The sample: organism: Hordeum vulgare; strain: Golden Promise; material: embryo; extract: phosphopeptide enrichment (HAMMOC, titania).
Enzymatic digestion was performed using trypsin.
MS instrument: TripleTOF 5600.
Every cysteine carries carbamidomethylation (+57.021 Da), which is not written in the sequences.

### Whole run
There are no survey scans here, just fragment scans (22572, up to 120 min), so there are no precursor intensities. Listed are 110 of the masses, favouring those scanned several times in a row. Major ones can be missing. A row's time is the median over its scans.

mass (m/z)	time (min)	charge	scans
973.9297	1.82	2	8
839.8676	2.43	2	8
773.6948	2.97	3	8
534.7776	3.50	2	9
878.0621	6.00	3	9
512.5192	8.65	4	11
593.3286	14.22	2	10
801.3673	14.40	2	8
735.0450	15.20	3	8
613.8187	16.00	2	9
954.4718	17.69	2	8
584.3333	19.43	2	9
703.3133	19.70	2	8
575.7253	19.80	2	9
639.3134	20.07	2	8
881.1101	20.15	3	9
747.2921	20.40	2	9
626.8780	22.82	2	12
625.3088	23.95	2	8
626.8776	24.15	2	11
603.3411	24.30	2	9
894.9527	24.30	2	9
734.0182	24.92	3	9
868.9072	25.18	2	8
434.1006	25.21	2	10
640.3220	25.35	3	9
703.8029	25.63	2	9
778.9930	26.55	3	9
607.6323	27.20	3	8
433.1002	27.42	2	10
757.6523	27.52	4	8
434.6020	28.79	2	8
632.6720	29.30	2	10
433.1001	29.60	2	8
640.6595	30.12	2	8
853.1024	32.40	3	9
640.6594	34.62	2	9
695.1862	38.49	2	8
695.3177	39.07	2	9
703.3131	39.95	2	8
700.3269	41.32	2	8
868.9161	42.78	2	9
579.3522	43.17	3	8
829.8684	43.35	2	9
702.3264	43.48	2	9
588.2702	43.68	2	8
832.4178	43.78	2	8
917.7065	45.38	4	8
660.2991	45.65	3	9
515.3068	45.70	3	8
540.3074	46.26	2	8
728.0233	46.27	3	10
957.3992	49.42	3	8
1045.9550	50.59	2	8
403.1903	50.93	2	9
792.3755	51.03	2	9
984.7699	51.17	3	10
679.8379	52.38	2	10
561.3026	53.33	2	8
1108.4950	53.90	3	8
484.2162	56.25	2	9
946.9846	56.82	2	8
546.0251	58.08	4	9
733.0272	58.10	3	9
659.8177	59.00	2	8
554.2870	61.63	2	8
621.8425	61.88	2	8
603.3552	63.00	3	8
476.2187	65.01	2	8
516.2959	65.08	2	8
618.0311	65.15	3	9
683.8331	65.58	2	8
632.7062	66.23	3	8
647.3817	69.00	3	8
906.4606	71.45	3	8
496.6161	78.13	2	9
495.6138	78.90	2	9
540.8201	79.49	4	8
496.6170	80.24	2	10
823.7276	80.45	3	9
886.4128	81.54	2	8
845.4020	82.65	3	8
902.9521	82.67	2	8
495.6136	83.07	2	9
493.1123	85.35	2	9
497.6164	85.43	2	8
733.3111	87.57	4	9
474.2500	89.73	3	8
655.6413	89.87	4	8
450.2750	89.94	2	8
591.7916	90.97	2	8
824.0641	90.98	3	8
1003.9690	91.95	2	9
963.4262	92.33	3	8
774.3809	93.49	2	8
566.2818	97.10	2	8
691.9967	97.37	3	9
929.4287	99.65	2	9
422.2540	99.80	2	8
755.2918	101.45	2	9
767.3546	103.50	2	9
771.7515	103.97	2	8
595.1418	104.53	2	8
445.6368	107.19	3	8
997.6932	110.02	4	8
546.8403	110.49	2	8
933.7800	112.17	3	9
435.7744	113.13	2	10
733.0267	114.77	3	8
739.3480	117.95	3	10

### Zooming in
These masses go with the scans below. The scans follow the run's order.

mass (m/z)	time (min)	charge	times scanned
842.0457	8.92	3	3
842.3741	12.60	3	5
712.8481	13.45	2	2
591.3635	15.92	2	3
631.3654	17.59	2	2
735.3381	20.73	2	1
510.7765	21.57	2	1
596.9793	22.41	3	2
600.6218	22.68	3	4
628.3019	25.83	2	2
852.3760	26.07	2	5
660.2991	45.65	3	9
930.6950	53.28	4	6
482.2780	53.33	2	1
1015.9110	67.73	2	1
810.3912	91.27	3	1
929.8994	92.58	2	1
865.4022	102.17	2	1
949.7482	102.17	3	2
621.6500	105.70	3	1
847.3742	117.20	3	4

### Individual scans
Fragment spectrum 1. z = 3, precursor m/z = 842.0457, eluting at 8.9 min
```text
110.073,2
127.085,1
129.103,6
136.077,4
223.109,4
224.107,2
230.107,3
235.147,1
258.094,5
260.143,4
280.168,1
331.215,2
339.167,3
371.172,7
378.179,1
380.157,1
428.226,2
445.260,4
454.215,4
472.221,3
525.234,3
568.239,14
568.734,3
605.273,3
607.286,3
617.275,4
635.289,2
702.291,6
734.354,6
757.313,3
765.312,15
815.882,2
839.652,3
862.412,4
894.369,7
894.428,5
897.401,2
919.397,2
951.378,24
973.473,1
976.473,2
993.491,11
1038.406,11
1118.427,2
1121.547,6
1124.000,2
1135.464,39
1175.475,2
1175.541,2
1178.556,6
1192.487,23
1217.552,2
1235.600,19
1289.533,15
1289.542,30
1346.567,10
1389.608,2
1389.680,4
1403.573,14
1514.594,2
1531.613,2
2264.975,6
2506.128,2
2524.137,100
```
Assigned peaks:
  331.215 y3 +GVR
  445.260 y4 +N
  605.273 y5 +C
  765.312 y6 +C
  894.369 y7 +E
  951.378 y8 +G
  1038.406 y9 +S
  1135.464 y10 +P
  568.239 y10++
  1192.487 y11 +G
  1289.533 y12 +P
  1346.567 y13 +G
  1403.573 y14 +G
  702.291 y14++
  1531.613 y15 +Q
  897.401 y17++ +YV
  2264.975 y21
  260.143 b2 +MK
  894.428 b7
  993.491 b8 +V
  1121.547 b9 +Q
  1178.556 b10 +G
  1235.600 b11 +G
  1389.680 b13 +PG
  815.882 b16++ +PSG
  428.226 y4-NH3
  1118.427 y10-NH3
  1175.475 y11-NH3
  1514.594 y15-NH3
  757.313 y15-H2O++
  1124.000 y21-H2O++
  976.473 b8-NH3
  2524.137 prec
  258.094 internal-PC
  339.167 internal-PGPS
  371.172 internal-PCL
  472.221 internal-PCLT
  525.234 internal-PGPSGE
  635.289 internal-PCLTY
  734.354 internal-PCLTYV
  136.077 Y immonium
Best candidate: MKPCLTYVQGGPGPSGECCNGVR (confidence 98%)

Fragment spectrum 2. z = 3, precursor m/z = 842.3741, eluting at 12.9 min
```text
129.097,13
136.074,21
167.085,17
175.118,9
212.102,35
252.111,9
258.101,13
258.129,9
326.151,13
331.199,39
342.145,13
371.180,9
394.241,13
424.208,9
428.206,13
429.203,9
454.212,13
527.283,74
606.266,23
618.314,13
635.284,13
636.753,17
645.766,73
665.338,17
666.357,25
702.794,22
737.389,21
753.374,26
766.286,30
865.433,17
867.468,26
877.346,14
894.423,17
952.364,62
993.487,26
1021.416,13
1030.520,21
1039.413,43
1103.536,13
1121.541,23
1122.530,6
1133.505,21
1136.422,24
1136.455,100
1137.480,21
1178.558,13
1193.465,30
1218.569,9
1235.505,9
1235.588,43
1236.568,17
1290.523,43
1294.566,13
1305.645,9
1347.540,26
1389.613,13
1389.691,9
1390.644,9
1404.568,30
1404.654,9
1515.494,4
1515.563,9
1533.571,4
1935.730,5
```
Compared with scan 1, this peptide measures about 0.99 Da heavier. Recurring here: that scan's b7, b8, b9, b10, b11 and b13. Moved by the same mass: scan 1's y5 to 606.266, y6 to 766.286, y8 to 952.364, y9 to 1039.413, y10 to 1136.455.
Assigned peaks:
  175.118 y1 +R
  606.266 y5
  766.286 y6 +C
  952.364 y8 +GE
  1039.413 y9 +S
  1136.455 y10 +P
  1193.465 y11 +G
  1290.523 y12 +P
  645.766 y12++
  1347.540 y13 +G
  1404.568 y14 +G
  702.794 y14++
  1133.505 y21++
  894.423 b7
  993.487 b8 +V
  1121.541 b9 +Q
  1178.558 b10 +G
  1235.588 b11 +G
  1389.691 b13 +PG
  429.203 y4-NH3
  877.346 y7-H2O
  636.753 y12-H2O++
  1103.536 b9-H2O
  1218.569 b11-NH3
  212.102 internal-GGP
  635.284 internal-PCLTY
  136.074 Y immonium
Best candidate: MKPCLTYVQGGPGPSGECCN(deam)GVR (confidence 90%)

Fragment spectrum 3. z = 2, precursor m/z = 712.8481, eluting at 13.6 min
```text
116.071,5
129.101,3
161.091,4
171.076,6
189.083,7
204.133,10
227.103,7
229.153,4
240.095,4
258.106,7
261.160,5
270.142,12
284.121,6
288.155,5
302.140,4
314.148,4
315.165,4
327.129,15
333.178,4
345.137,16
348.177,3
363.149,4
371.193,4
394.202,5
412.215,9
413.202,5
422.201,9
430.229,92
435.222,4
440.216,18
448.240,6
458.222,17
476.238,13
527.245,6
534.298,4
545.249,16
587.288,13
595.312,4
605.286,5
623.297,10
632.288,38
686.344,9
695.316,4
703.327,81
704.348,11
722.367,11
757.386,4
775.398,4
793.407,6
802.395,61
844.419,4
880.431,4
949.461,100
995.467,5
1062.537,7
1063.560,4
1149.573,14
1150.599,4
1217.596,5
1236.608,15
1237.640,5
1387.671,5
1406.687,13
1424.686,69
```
Assigned peaks:
  204.133 y2 +GK
  333.178 y3 +E
  430.229 y4 +P
  545.249 y5 +D
  632.288 y6 +S
  703.327 y7 +A
  802.395 y8 +V
  949.461 y9 +F
  1062.537 y10 +L
  1149.573 y11 +S
  1236.608 y12 +S
  189.083 b2 +ST
  363.149 b4 +SS
  476.238 b5 +L
  623.297 b6 +F
  722.367 b7 +V
  793.407 b8 +A
  880.431 b9 +S
  995.467 b10 +D
  129.101 y1-H2O
  315.165 y3-H2O
  412.215 y4-H2O
  413.202 y4-NH3
  527.245 y5-H2O
  171.076 b2-H2O
  258.106 b3-H2O
  345.137 b4-H2O
  458.222 b5-H2O
  605.286 b6-H2O
  775.398 b8-H2O
  161.091 a2
  448.240 a5
  704.348 prec-NH3++
  1424.686 prec
  227.103 internal-PE
  261.160 internal-LF
  270.142 internal-SSL-H2O
  284.121 internal-PEG
  288.155 internal-SSL
  435.222 internal-SSLF
Best candidate: STSSLFVASDPEGK (confidence 99%)

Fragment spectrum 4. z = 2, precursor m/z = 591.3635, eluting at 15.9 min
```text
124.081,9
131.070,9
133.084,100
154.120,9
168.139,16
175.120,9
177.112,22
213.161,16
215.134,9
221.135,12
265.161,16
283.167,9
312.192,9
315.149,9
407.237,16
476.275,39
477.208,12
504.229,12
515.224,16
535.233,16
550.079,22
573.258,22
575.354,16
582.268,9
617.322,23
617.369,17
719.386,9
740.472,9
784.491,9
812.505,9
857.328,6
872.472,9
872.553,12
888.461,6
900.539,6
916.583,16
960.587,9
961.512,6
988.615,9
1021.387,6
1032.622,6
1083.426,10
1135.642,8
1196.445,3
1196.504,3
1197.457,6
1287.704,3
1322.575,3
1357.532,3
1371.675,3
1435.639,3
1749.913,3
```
Assigned peaks: no ion series assigned
Best candidate: unassigned

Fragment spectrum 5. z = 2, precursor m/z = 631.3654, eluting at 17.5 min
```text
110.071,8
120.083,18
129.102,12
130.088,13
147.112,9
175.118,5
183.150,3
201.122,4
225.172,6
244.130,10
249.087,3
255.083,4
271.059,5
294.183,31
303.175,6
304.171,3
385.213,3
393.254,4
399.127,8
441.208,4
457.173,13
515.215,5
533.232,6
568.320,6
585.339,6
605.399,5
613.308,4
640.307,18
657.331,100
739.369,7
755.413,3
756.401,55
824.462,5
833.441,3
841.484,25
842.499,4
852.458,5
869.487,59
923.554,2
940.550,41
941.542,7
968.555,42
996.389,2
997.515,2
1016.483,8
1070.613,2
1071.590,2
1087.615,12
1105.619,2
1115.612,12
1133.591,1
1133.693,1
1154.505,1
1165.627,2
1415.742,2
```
Assigned peaks:
  147.112 y1 +K
  294.183 y2 +F
  393.254 y3 +V
  605.399 y5 +VL
  1105.619 y10
  657.331 b6
  756.401 b7 +V
  869.487 b8 +L
  968.555 b9 +V
  1115.612 b10 +F
  129.102 y1-H2O
  130.088 y1-NH3
  1087.615 y10-H2O
  640.307 b6-NH3
  739.369 b7-NH3
  852.458 b8-NH3
  841.484 a8
  120.083 F immonium
Best candidate: RIQSGDVLVFK (confidence 99%)

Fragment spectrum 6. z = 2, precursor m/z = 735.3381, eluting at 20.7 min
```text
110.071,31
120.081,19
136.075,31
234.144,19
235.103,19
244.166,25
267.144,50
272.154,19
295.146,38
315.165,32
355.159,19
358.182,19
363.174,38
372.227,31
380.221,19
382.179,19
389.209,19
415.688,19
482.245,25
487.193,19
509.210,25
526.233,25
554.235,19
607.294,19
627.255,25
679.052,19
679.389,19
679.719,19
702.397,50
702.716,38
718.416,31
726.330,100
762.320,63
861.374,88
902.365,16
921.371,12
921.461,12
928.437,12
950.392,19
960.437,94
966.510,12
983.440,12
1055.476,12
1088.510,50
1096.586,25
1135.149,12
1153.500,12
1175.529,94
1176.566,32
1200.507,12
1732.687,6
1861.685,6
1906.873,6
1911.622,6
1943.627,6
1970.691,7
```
Assigned peaks:
  244.166 y2 +PK
  372.227 y4 +AG
  762.320 y7 +CDD
  861.374 y8 +V
  960.437 y9 +V
  1088.510 y11 +GA
  1175.529 y12 +S
  295.146 b2 +FF
  382.179 b3 +S
  983.440 b9
  267.144 a2
  726.330 prec-H2O++
  120.081 F immonium
Best candidate: FFSGAVVCDDAGPK (confidence 99%)

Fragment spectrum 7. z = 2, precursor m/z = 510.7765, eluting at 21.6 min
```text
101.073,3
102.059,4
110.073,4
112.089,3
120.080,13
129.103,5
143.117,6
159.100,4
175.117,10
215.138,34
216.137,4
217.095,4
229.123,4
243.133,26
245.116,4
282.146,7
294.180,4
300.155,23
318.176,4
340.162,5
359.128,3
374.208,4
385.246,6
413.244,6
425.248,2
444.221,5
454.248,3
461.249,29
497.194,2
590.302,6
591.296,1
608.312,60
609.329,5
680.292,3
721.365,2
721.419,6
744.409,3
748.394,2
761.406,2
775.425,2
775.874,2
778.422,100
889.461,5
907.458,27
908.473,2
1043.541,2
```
Assigned peaks:
  175.117 y1 +R
  374.208 y3 +QA
  461.249 y4 +S
  608.312 y5 +F
  778.422 y7 +GL
  907.458 y8 +E
  243.133 b2 +LE
  300.155 b3 +G
  413.244 b4 +L
  444.221 y4-NH3
  590.302 y5-H2O
  591.296 y5-NH3
  761.406 y7-NH3
  889.461 y8-H2O
  282.146 b3-H2O
  215.138 a2
  120.080 F immonium
Best candidate: LEGLFSQAR (confidence 99%)

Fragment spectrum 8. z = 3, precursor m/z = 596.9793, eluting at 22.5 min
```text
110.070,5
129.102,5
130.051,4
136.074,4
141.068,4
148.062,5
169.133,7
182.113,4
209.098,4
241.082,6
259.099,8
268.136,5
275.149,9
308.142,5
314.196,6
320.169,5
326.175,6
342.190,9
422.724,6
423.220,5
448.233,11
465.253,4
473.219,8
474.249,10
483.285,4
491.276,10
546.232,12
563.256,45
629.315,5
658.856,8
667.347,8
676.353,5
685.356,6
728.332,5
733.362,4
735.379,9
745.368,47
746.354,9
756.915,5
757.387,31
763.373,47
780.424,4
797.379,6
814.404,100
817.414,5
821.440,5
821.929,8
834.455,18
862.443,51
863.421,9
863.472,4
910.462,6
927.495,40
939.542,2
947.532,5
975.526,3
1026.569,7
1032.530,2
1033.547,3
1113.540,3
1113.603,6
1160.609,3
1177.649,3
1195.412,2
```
Assigned peaks:
  148.062 y1 +E
  473.219 y4 +PVE
  629.315 y5 +R
  757.387 y6 +Q
  814.404 y7 +G
  927.495 y8 +L
  1026.569 y9 +V
  1113.603 y10 +S
  735.379 y13++ +QDI
  320.169 b2 +RY
  448.233 b3 +Q
  563.256 b4 +D
  676.353 b5 +I
  763.373 b6 +S
  862.443 b7 +V
  975.526 b8 +L
  1032.530 b9 +G
  1160.609 b10 +Q
  658.856 b11++ +R
  756.915 b13++ +PV
  821.440 b14++ +E
  130.051 y1-H2O
  797.379 y7-NH3
  910.462 y8-NH3
  546.232 b4-NH3
  745.368 b6-H2O
  746.354 b6-NH3
  422.724 b7-H2O++
  947.532 a8
  342.190 internal-GQR
  136.074 Y immonium
Best candidate: RYQDISVLGQRPVEE (confidence 99%)

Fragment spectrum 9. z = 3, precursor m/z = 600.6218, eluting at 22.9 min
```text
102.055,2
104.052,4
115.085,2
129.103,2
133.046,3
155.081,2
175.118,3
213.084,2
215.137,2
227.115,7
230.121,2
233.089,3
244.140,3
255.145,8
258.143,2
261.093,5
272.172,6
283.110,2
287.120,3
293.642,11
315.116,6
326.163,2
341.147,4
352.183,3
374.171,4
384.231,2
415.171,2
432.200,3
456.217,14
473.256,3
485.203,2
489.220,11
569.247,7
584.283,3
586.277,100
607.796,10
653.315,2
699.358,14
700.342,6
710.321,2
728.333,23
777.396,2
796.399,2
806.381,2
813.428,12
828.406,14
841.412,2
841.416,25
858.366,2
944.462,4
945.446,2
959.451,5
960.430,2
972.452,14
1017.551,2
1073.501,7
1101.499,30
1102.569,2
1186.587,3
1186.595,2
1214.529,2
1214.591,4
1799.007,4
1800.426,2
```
Assigned peaks:
  175.118 y1 +R
  272.172 y2 +P
  432.200 y3 +C
  489.220 y4 +G
  586.277 y5 +P
  293.642 y5++
  699.358 y6 +L
  828.406 y7 +E
  959.451 y8 +M
  244.140 b2 +SR
  456.217 b4 +PD
  584.283 b5 +Q
  728.333 b7 +SG
  841.416 b8 +L
  972.452 b9 +M
  1101.499 b10 +E
  1214.591 b11 +L
  607.796 b11++
  255.145 y2-NH3
  415.171 y3-NH3
  569.247 y5-NH3
  227.115 b2-NH3
  710.321 b7-H2O
  700.342 a7
  944.462 a9
  1073.501 a10
  1186.587 a11
  155.081 internal-PG
  258.143 internal-SGL
  261.093 internal-ME
  341.147 internal-PDQ
  485.203 internal-PDQSG
  102.055 E immonium
  104.052 M immonium
Best candidate: SRPDQSGLMELPGCPR (confidence 99%)

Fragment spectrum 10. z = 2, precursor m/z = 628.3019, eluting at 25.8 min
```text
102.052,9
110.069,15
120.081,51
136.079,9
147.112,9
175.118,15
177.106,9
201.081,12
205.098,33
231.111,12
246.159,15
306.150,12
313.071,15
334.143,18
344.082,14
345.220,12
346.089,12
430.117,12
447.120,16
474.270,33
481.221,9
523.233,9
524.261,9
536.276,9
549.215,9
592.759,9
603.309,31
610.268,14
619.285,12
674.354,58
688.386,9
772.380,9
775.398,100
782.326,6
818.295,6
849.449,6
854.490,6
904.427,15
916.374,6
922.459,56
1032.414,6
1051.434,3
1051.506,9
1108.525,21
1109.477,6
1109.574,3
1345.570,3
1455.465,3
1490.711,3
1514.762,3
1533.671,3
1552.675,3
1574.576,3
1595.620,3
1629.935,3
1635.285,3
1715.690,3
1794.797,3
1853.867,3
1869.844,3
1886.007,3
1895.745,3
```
Assigned peaks:
  175.118 y1 +R
  246.159 y2 +A
  345.220 y3 +V
  474.270 y4 +E
  603.309 y5 +E
  674.354 y6 +A
  775.398 y7 +T
  922.459 y8 +F
  1051.506 y9 +E
  1108.525 y10 +G
  205.098 b2 +FG
  334.143 b3 +E
  782.326 b7
  306.150 a3
  619.285 prec-H2O++
  120.081 F immonium
Best candidate: FGEFTAEEVAR (confidence 99%)

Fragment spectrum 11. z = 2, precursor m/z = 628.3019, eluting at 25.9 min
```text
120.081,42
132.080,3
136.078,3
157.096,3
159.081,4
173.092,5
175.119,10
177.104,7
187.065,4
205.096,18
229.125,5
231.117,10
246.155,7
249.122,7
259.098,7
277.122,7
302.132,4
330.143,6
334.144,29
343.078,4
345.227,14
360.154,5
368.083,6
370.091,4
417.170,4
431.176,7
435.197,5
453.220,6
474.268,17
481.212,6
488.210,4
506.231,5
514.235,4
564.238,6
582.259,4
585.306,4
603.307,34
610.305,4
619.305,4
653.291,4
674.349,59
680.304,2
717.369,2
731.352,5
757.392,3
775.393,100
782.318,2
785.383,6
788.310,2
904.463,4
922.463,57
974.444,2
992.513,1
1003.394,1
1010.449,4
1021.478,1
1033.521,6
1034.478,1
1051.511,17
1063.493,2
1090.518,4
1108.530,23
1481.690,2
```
The same precursor as scan 10 and at about the same time. Shared peaks include scan 10's y3, y4, y5, y6, y7, y8, y9 and y10.
Assigned peaks:
  175.119 y1 +R
  246.155 y2 +A
  345.227 y3 +V
  474.268 y4 +E
  603.307 y5 +E
  674.349 y6 +A
  775.393 y7 +T
  922.463 y8 +F
  1051.511 y9 +E
  1108.530 y10 +G
  205.096 b2 +FG
  334.144 b3 +E
  481.212 b4 +F
  582.259 b5 +T
  653.291 b6 +A
  1010.449 b9 +EEV
  585.306 y5-H2O
  757.392 y7-H2O
  904.463 y8-H2O
  453.220 y8-NH3++
  1034.478 y9-NH3
  1090.518 y10-H2O
  564.238 b5-H2O
  1063.493 b10-H2O
  177.104 a2
  619.305 prec-H2O++
  173.092 internal-TA
  249.122 internal-FT
  431.176 internal-TAEE
  120.081 F immonium
Best candidate: FGEFTAEEVAR (confidence 99%)

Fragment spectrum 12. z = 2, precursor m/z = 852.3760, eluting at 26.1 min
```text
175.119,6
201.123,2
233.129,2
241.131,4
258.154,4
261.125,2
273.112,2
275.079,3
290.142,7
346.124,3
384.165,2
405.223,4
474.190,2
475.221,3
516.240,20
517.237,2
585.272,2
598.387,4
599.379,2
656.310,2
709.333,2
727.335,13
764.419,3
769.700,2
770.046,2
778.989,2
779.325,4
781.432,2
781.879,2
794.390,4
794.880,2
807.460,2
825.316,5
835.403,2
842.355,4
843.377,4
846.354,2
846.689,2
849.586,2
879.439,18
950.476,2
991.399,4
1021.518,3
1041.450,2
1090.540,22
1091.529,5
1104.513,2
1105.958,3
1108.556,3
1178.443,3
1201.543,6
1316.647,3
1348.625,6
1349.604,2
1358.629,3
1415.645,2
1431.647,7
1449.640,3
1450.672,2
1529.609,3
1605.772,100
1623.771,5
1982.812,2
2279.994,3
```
Assigned peaks:
  175.119 y1 +R
  290.142 y2 +D
  516.240 y4 +PE
  825.316 y7 +AAS(ph)
  258.154 b2 +TR
  405.223 b3 +F
  764.419 b6 +PYV
  879.439 b7 +D
  950.476 b8 +A
  1021.518 b9 +A
  1529.609 b13
  585.272 y5-H3PO4
  656.310 y6-H3PO4
  727.335 y7-H3PO4
  842.355 y8-H3PO4
  1104.513 y10-H3PO4
  1201.543 y11-H3PO4
  1348.625 y12-H3PO4
  241.131 b2-NH3
  1090.540 b10-H3PO4
  1316.647 b12-H3PO4
  1431.647 b13-H3PO4
  843.377 prec-H2O++
  233.129 internal-PY-CO
  261.125 internal-PY
  475.221 internal-PYVD
Best candidate: TRFPYVDAAS(ph)PEDR (confidence 99%)

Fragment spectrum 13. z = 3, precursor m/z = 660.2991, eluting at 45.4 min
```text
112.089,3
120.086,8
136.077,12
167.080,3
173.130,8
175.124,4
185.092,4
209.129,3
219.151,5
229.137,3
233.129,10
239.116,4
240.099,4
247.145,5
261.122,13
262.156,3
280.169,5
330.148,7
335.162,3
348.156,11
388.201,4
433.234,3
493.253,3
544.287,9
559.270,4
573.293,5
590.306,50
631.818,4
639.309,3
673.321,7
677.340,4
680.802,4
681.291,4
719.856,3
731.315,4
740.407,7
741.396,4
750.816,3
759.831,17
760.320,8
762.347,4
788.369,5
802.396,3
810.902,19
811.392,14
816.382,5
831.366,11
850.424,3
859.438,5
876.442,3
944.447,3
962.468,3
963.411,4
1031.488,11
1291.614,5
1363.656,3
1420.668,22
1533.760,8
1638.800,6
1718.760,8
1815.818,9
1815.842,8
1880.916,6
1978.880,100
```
Assigned peaks:
  493.253 y5
  590.306 y6 +P
  680.802 y13++
  731.315 y14++ +T
  759.831 y15++ +G
  816.382 y16++ +L
  1718.760 y17 +S
  1815.818 y18 +P
  261.122 b2 +YP
  348.156 b3 +S
  788.369 y8-H3PO4
  1363.656 y14-H3PO4
  1420.668 y15-H3PO4
  750.816 y15-H2O++
  1533.760 y16-H3PO4
  810.902 y17-H3PO4++
  859.438 y18-H3PO4++
  330.148 b3-H2O
  1291.614 b13-H3PO4
  233.129 a2
  1978.880 prec
  167.080 internal-PS-H2O
  185.092 internal-PS
  136.077 Y immonium
Best candidate: YPSLGTGGGFRES(ph)PGGGFR (confidence 65%); else YPSLGT(ph)GGGFRESPGGGFR (confidence 35%)

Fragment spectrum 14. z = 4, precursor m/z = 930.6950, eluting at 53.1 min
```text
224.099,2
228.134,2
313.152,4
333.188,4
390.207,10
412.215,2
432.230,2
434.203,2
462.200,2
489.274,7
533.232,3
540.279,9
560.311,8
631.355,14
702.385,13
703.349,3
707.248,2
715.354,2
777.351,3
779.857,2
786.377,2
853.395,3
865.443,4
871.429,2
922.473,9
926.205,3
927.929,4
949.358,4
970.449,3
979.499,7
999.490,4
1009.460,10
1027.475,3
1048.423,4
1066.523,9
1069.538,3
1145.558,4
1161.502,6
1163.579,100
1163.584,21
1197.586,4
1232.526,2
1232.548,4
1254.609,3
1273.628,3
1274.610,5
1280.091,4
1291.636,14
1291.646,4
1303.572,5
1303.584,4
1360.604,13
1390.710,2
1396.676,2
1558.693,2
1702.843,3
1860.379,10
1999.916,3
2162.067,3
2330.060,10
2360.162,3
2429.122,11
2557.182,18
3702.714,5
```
Assigned peaks:
  333.188 y3 +GTR
  390.207 y4 +G
  489.274 y5 +V
  560.311 y6 +A
  631.355 y7 +A
  702.385 y8 +A
  865.443 y9 +Y
  922.473 y10 +G
  979.499 y11 +G
  1066.523 y12 +S
  1163.579 y13 +P
  1291.636 y14 +Q
  1390.710 y15 +V
  1702.843 y19
  2162.067 y24
  2360.162 y26 +PT
  707.248 b7
  949.358 b9 +NQ
  1048.423 b10 +V
  1161.502 b11 +L
  1232.548 b12 +A
  1303.584 b13 +A
  1360.604 b14 +G
  1558.693 b16 +PT
  779.857 b16++
  927.929 b20++
  1009.460 b21++ +Y
  2330.060 b25
  2429.122 b26 +V
  2557.182 b27 +Q
  1145.558 y13-H2O
  1273.628 y14-H2O
  1274.610 y14-NH3
  1999.916 b21-H2O
  926.205 prec-H2O++++
  1860.379 prec++
  228.134 internal-QV
  313.152 internal-QPS
  462.200 internal-PSGGY
  533.232 internal-PSGGYA
  540.279 internal-PSGAVQ
Best candidate: GGGRS(ph)PDNQVLAAGPTPAGAYPSGAVQPSGGYAAAVGGTR (confidence 99%)

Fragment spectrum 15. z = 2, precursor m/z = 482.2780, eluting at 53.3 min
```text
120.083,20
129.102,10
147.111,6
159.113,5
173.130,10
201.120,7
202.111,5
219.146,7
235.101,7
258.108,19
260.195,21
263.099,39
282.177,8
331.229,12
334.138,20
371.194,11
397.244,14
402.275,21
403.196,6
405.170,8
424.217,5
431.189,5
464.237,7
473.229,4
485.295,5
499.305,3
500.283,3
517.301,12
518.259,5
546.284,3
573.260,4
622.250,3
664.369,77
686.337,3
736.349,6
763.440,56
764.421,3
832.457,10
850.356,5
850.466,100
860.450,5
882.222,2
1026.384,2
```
Assigned peaks:
  147.111 y1 +K
  260.195 y2 +L
  331.229 y3 +A
  402.275 y4 +A
  517.301 y5 +D
  664.369 y6 +F
  763.440 y7 +V
  850.466 y8 +S
  201.120 b2 +LS
  129.102 y1-H2O
  832.457 y8-H2O
  282.177 b3-H2O
  173.130 a2
  258.108 internal-DAA
  334.138 internal-FDA
  371.194 internal-DAAL
  120.083 F immonium
Best candidate: LSVFDAALK (confidence 99%)

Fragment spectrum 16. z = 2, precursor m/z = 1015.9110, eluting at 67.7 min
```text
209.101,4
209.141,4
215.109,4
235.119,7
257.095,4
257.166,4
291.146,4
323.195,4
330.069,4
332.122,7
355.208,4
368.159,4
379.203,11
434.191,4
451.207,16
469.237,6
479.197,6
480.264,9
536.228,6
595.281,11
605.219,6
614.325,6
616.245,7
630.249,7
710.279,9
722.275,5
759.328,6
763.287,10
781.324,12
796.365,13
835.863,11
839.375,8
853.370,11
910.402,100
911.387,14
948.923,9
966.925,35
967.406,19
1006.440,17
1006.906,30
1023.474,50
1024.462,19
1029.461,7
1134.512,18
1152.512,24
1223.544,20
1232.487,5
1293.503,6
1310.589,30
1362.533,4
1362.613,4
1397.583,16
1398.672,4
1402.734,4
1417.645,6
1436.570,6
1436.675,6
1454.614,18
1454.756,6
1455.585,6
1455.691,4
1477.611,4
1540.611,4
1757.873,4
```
Assigned peaks:
  379.203 y3 +FGR
  480.264 y4 +T
  595.281 y5 +D
  796.365 y7 +SN
  853.370 y8 +G
  910.402 y9 +G
  1023.474 y10 +L
  1152.512 y11 +E
  1223.544 y12 +A
  1310.589 y13 +S
  1454.614 y15 +GS
  215.109 y2-NH3
  1006.440 y10-NH3
  1134.512 y11-H2O
  835.863 y17-H3PO4++
  332.122 b3-H3PO4
  479.197 b4-H3PO4
  710.279 b7-H3PO4
  781.324 b8-H3PO4
  966.925 prec-H3PO4++
  1006.906 prec-H2O++
Best candidate: FDS(ph)FGSSAELGGSNDTFGR (confidence 60%); else FDSFGS(ph)SAELGGSNDTFGR (confidence 35%)

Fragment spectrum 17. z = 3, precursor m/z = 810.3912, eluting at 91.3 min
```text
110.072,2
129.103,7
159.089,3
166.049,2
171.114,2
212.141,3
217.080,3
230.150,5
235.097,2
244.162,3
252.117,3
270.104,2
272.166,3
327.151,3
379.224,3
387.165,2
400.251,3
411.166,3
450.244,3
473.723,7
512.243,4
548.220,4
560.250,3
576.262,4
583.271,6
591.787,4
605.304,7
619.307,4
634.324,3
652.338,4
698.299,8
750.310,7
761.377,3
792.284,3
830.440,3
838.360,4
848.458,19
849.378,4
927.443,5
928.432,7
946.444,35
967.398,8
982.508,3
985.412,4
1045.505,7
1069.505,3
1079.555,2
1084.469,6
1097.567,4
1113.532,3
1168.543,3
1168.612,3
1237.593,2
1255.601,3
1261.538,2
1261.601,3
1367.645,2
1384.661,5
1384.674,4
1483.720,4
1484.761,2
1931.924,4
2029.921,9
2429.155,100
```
Assigned peaks:
  244.162 y2 +PK
  411.166 y3 +S(ph)
  548.220 y4 +H
  750.310 y6 +TT
  849.378 y7 +V
  946.444 y8 +P
  473.723 y8++
  1045.505 y9 +V
  1261.601 y11 +SE
  2029.921 y19
  171.114 b2 +VA
  400.251 b4 +TK
  982.508 b10
  1097.567 b11 +D
  1255.601 b13 +AS
  1384.661 b14 +E
  1483.720 b15 +V
  129.103 y1-H2O
  450.244 y4-H3PO4
  652.338 y6-H3PO4
  848.458 y8-H3PO4
  928.432 y8-H2O
  1931.924 y19-H3PO4
  1079.555 b11-H2O
  1237.593 b13-H2O
  619.307 b13-H2O++
  1367.645 b14-NH3
  2429.155 prec
  212.141 internal-TK-H2O
  217.080 internal-SE
  230.150 internal-TK
  583.271 internal-PPTSEA
  110.072 H immonium
Best candidate: VATKPPTSEADASEVPVTTHS(ph)PK (confidence 99%)

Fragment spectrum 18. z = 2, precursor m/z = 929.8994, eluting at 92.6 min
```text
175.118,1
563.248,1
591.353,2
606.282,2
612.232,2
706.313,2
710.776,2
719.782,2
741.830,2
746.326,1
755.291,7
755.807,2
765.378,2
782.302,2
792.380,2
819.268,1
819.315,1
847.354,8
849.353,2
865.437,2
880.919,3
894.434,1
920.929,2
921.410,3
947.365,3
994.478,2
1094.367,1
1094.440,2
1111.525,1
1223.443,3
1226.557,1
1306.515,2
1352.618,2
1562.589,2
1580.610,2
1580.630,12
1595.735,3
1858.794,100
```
Assigned peaks:
  765.378 y7
  947.365 b7
  1094.440 b8 +F
  1223.443 b9 +E
  612.232 b9++
  719.782 b11++ +TN
  755.291 b12++ +A
  1580.630 b13 +A
  847.354 b14++ +L
  894.434 y8-H2O
  606.282 b5-H3PO4
  563.248 b9-H3PO4++
  1226.557 b10-H3PO4
  1306.515 b10-H2O
  710.776 b11-H2O++
  706.313 b12-H3PO4++
  1562.589 b13-H2O
  741.830 b13-H3PO4++
  782.302 b13-NH3++
  1595.735 b14-H3PO4
  880.919 prec-H3PO4++
  1858.794 prec
Best candidate: GHRS(ph)WDQFETNAALF (confidence 99%)

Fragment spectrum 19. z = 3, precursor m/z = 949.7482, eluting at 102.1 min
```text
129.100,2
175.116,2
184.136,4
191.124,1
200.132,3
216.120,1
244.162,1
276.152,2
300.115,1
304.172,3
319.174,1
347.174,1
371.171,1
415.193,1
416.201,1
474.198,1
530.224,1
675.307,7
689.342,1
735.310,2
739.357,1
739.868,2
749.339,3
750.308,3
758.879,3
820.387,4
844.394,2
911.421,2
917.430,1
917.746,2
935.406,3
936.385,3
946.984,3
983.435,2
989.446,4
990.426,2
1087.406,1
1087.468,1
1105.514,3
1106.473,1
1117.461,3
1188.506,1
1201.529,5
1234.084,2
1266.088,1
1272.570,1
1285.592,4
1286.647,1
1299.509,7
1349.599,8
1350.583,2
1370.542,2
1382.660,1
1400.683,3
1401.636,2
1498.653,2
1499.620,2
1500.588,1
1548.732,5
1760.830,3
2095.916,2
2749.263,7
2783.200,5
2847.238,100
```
Assigned peaks:
  175.116 y1 +R
  749.339 y6
  820.387 y7 +A
  935.406 y8 +D
  1105.514 y10 +GL
  1349.599 y12 +PM(ox)
  675.307 y12++
  739.357 y13++ +K
  1548.732 y14 +A
  1760.830 y16 +PD
  347.174 b4
  1087.406 b11
  1299.509 b13 +PD
  1370.542 b14 +A
  1498.653 b15 +K
  415.193 y3-H2O
  1266.088 y25-H3PO4++
  989.446 b11-H3PO4
  1201.529 b13-H3PO4
  1272.570 b14-H3PO4
  2847.238 prec
Best candidate: AFGASSAGDRS(ph)PDAKPM(ox)GLDAQTSEER (confidence 40%); else AFGAS(ph)SAGDRSPDAKPM(ox)GLDAQTSEER (confidence 30%); else AFGASS(ph)AGDRSPDAKPM(ox)GLDAQTSEER (confidence 20%)

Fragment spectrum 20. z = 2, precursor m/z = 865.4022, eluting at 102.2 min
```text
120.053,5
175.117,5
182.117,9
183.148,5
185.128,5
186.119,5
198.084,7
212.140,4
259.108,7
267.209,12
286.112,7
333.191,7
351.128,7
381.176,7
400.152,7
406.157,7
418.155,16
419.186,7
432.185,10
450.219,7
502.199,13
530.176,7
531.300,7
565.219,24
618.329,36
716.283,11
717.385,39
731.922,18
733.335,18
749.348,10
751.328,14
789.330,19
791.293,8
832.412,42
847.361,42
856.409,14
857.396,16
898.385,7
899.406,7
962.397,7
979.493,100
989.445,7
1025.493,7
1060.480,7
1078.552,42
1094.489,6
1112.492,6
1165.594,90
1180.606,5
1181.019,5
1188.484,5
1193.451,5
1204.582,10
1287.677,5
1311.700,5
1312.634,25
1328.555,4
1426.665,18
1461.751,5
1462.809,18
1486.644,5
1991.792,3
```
Assigned peaks:
  175.117 y1 +R
  618.329 y5
  717.385 y6 +V
  832.412 y7 +D
  979.493 y8 +F
  1078.552 y9 +V
  1165.594 y10 +S
  1312.634 y11 +F
  418.155 b4
  565.219 b5 +F
  751.328 b7 +SV
  898.385 b8 +F
  1112.492 b10 +DV
  1328.555 b12 +SE
  400.152 b4-H2O
  1094.489 b10-H2O
  856.409 prec-H2O++
Best candidate: DSTNFSVFDVSENLR (confidence 99%)

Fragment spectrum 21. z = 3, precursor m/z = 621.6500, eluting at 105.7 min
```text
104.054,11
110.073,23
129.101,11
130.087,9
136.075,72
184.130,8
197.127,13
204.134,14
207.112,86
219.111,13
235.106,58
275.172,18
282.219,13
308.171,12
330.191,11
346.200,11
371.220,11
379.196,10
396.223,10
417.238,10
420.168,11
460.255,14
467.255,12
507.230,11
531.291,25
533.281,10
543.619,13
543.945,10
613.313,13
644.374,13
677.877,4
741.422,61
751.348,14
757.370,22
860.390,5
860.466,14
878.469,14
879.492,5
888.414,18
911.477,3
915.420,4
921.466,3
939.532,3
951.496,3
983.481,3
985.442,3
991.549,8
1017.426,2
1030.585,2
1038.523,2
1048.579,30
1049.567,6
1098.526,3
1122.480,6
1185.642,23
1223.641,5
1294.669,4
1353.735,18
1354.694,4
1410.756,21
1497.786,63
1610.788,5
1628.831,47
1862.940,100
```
Assigned peaks:
  204.134 y2 +GK
  275.172 y3 +A
  460.255 y5 +NA
  531.291 y6 +A
  644.374 y7 +L
  741.422 y8 +P
  371.220 y8++
  878.469 y9 +H
  991.549 y10 +I
  1048.579 y11 +G
  1185.642 y12 +H
  1353.735 y14 +PA
  1410.756 y15 +G
  1497.786 y16 +S
  1628.831 y17 +M
  235.106 b2 +AY
  985.442 b10
  129.101 y1-H2O
  130.087 y1-NH3
  207.112 a2
  308.171 internal-HGI
  396.223 internal-PLAN
  104.054 M immonium
  110.073 H immonium
  136.075 Y immonium
Best candidate: AYMSGPAHGIHPLANAAGK (confidence 99%)

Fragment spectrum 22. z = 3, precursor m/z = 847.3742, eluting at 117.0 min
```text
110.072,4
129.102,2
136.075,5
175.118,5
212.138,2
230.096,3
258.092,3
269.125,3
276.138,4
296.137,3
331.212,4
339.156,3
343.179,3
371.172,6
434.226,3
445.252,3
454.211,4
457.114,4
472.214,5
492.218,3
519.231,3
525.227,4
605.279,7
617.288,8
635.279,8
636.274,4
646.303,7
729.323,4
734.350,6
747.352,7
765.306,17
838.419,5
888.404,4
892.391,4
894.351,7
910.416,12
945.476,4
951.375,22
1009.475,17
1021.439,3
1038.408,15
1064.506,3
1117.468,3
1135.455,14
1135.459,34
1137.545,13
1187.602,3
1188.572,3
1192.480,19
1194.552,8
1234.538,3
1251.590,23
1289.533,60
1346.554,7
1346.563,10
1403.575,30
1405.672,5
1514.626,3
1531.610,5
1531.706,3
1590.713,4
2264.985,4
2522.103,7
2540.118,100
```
Relative to scan 1, this peptide measures about 15.99 Da heavier. Recurring here: that scan's y8, y9, y10, y11, y12, y13, y14 and y21. Shifted by that mass: that scan's b7 to 910.416, b8 to 1009.475, b9 to 1137.545, b10 to 1194.552, b11 to 1251.590.
Assigned peaks:
  175.118 y1 +R
  331.212 y3 +GV
  445.252 y4 +N
  605.279 y5 +C
  765.306 y6 +C
  894.351 y7 +E
  951.375 y8 +G
  1038.408 y9 +S
  1135.459 y10 +P
  1192.480 y11 +G
  1289.533 y12 +P
  1346.554 y13 +G
  1403.575 y14 +G
  2264.985 y21
  276.138 b2 +M(ox)K
  646.303 b5 +PCL
  747.352 b6 +T
  910.416 b7 +Y
  1009.475 b8 +V
  1137.545 b9 +Q
  1194.552 b10 +G
  1251.590 b11 +G
  1405.672 b13 +PG
  888.404 b17++
  636.274 y12-H2O++
  1514.626 y15-NH3
  212.138 b2-CH4SO
  892.391 b7-H2O
  1234.538 b11-NH3
  617.288 b11-H2O++
  2540.118 prec
  230.096 internal-PC-CO
  258.092 internal-PC
  269.125 internal-GGPG
  371.172 internal-PCL
  525.227 internal-PGPSGE
  734.350 internal-PCLTYV
  136.075 Y immonium
Best candidate: M(ox)KPCLTYVQGGPGPSGECCNGVR (confidence 98%)

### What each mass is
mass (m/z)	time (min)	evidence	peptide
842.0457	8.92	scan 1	MKPCLTYVQGGPGPSGECCNGVR
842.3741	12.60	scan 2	MKPCLTYVQGGPGPSGECCN(deam)GVR
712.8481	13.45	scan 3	STSSLFVASDPEGK
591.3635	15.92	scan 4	unlabelled
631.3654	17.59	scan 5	RIQSGDVLVFK
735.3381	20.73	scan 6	FFSGAVVCDDAGPK
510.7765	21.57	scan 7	LEGLFSQAR
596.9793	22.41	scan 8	RYQDISVLGQRPVEE
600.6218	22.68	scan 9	SRPDQSGLMELPGCPR
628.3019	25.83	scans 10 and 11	FGEFTAEEVAR
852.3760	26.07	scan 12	TRFPYVDAAS(ph)PEDR
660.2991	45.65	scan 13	YPSLGTGGGFRES(ph)PGGGFR (site uncertain)
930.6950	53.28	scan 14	GGGRS(ph)PDNQVLAAGPTPAGAYPSGAVQPSGGYAAAVGGTR
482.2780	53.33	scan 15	LSVFDAALK
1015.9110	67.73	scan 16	FDS(ph)FGSSAELGGSNDTFGR (site uncertain)
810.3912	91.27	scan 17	VATKPPTSEADASEVPVTTHS(ph)PK
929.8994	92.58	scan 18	GHRS(ph)WDQFETNAALF
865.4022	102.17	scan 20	DSTNFSVFDVSENLR
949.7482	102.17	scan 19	AFGASSAGDRS(ph)PDAKPM(ox)GLDAQTSEER (site uncertain)
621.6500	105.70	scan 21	AYMSGPAHGIHPLANAAGK
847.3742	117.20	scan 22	M(ox)KPCLTYVQGGPGPSGECCNGVR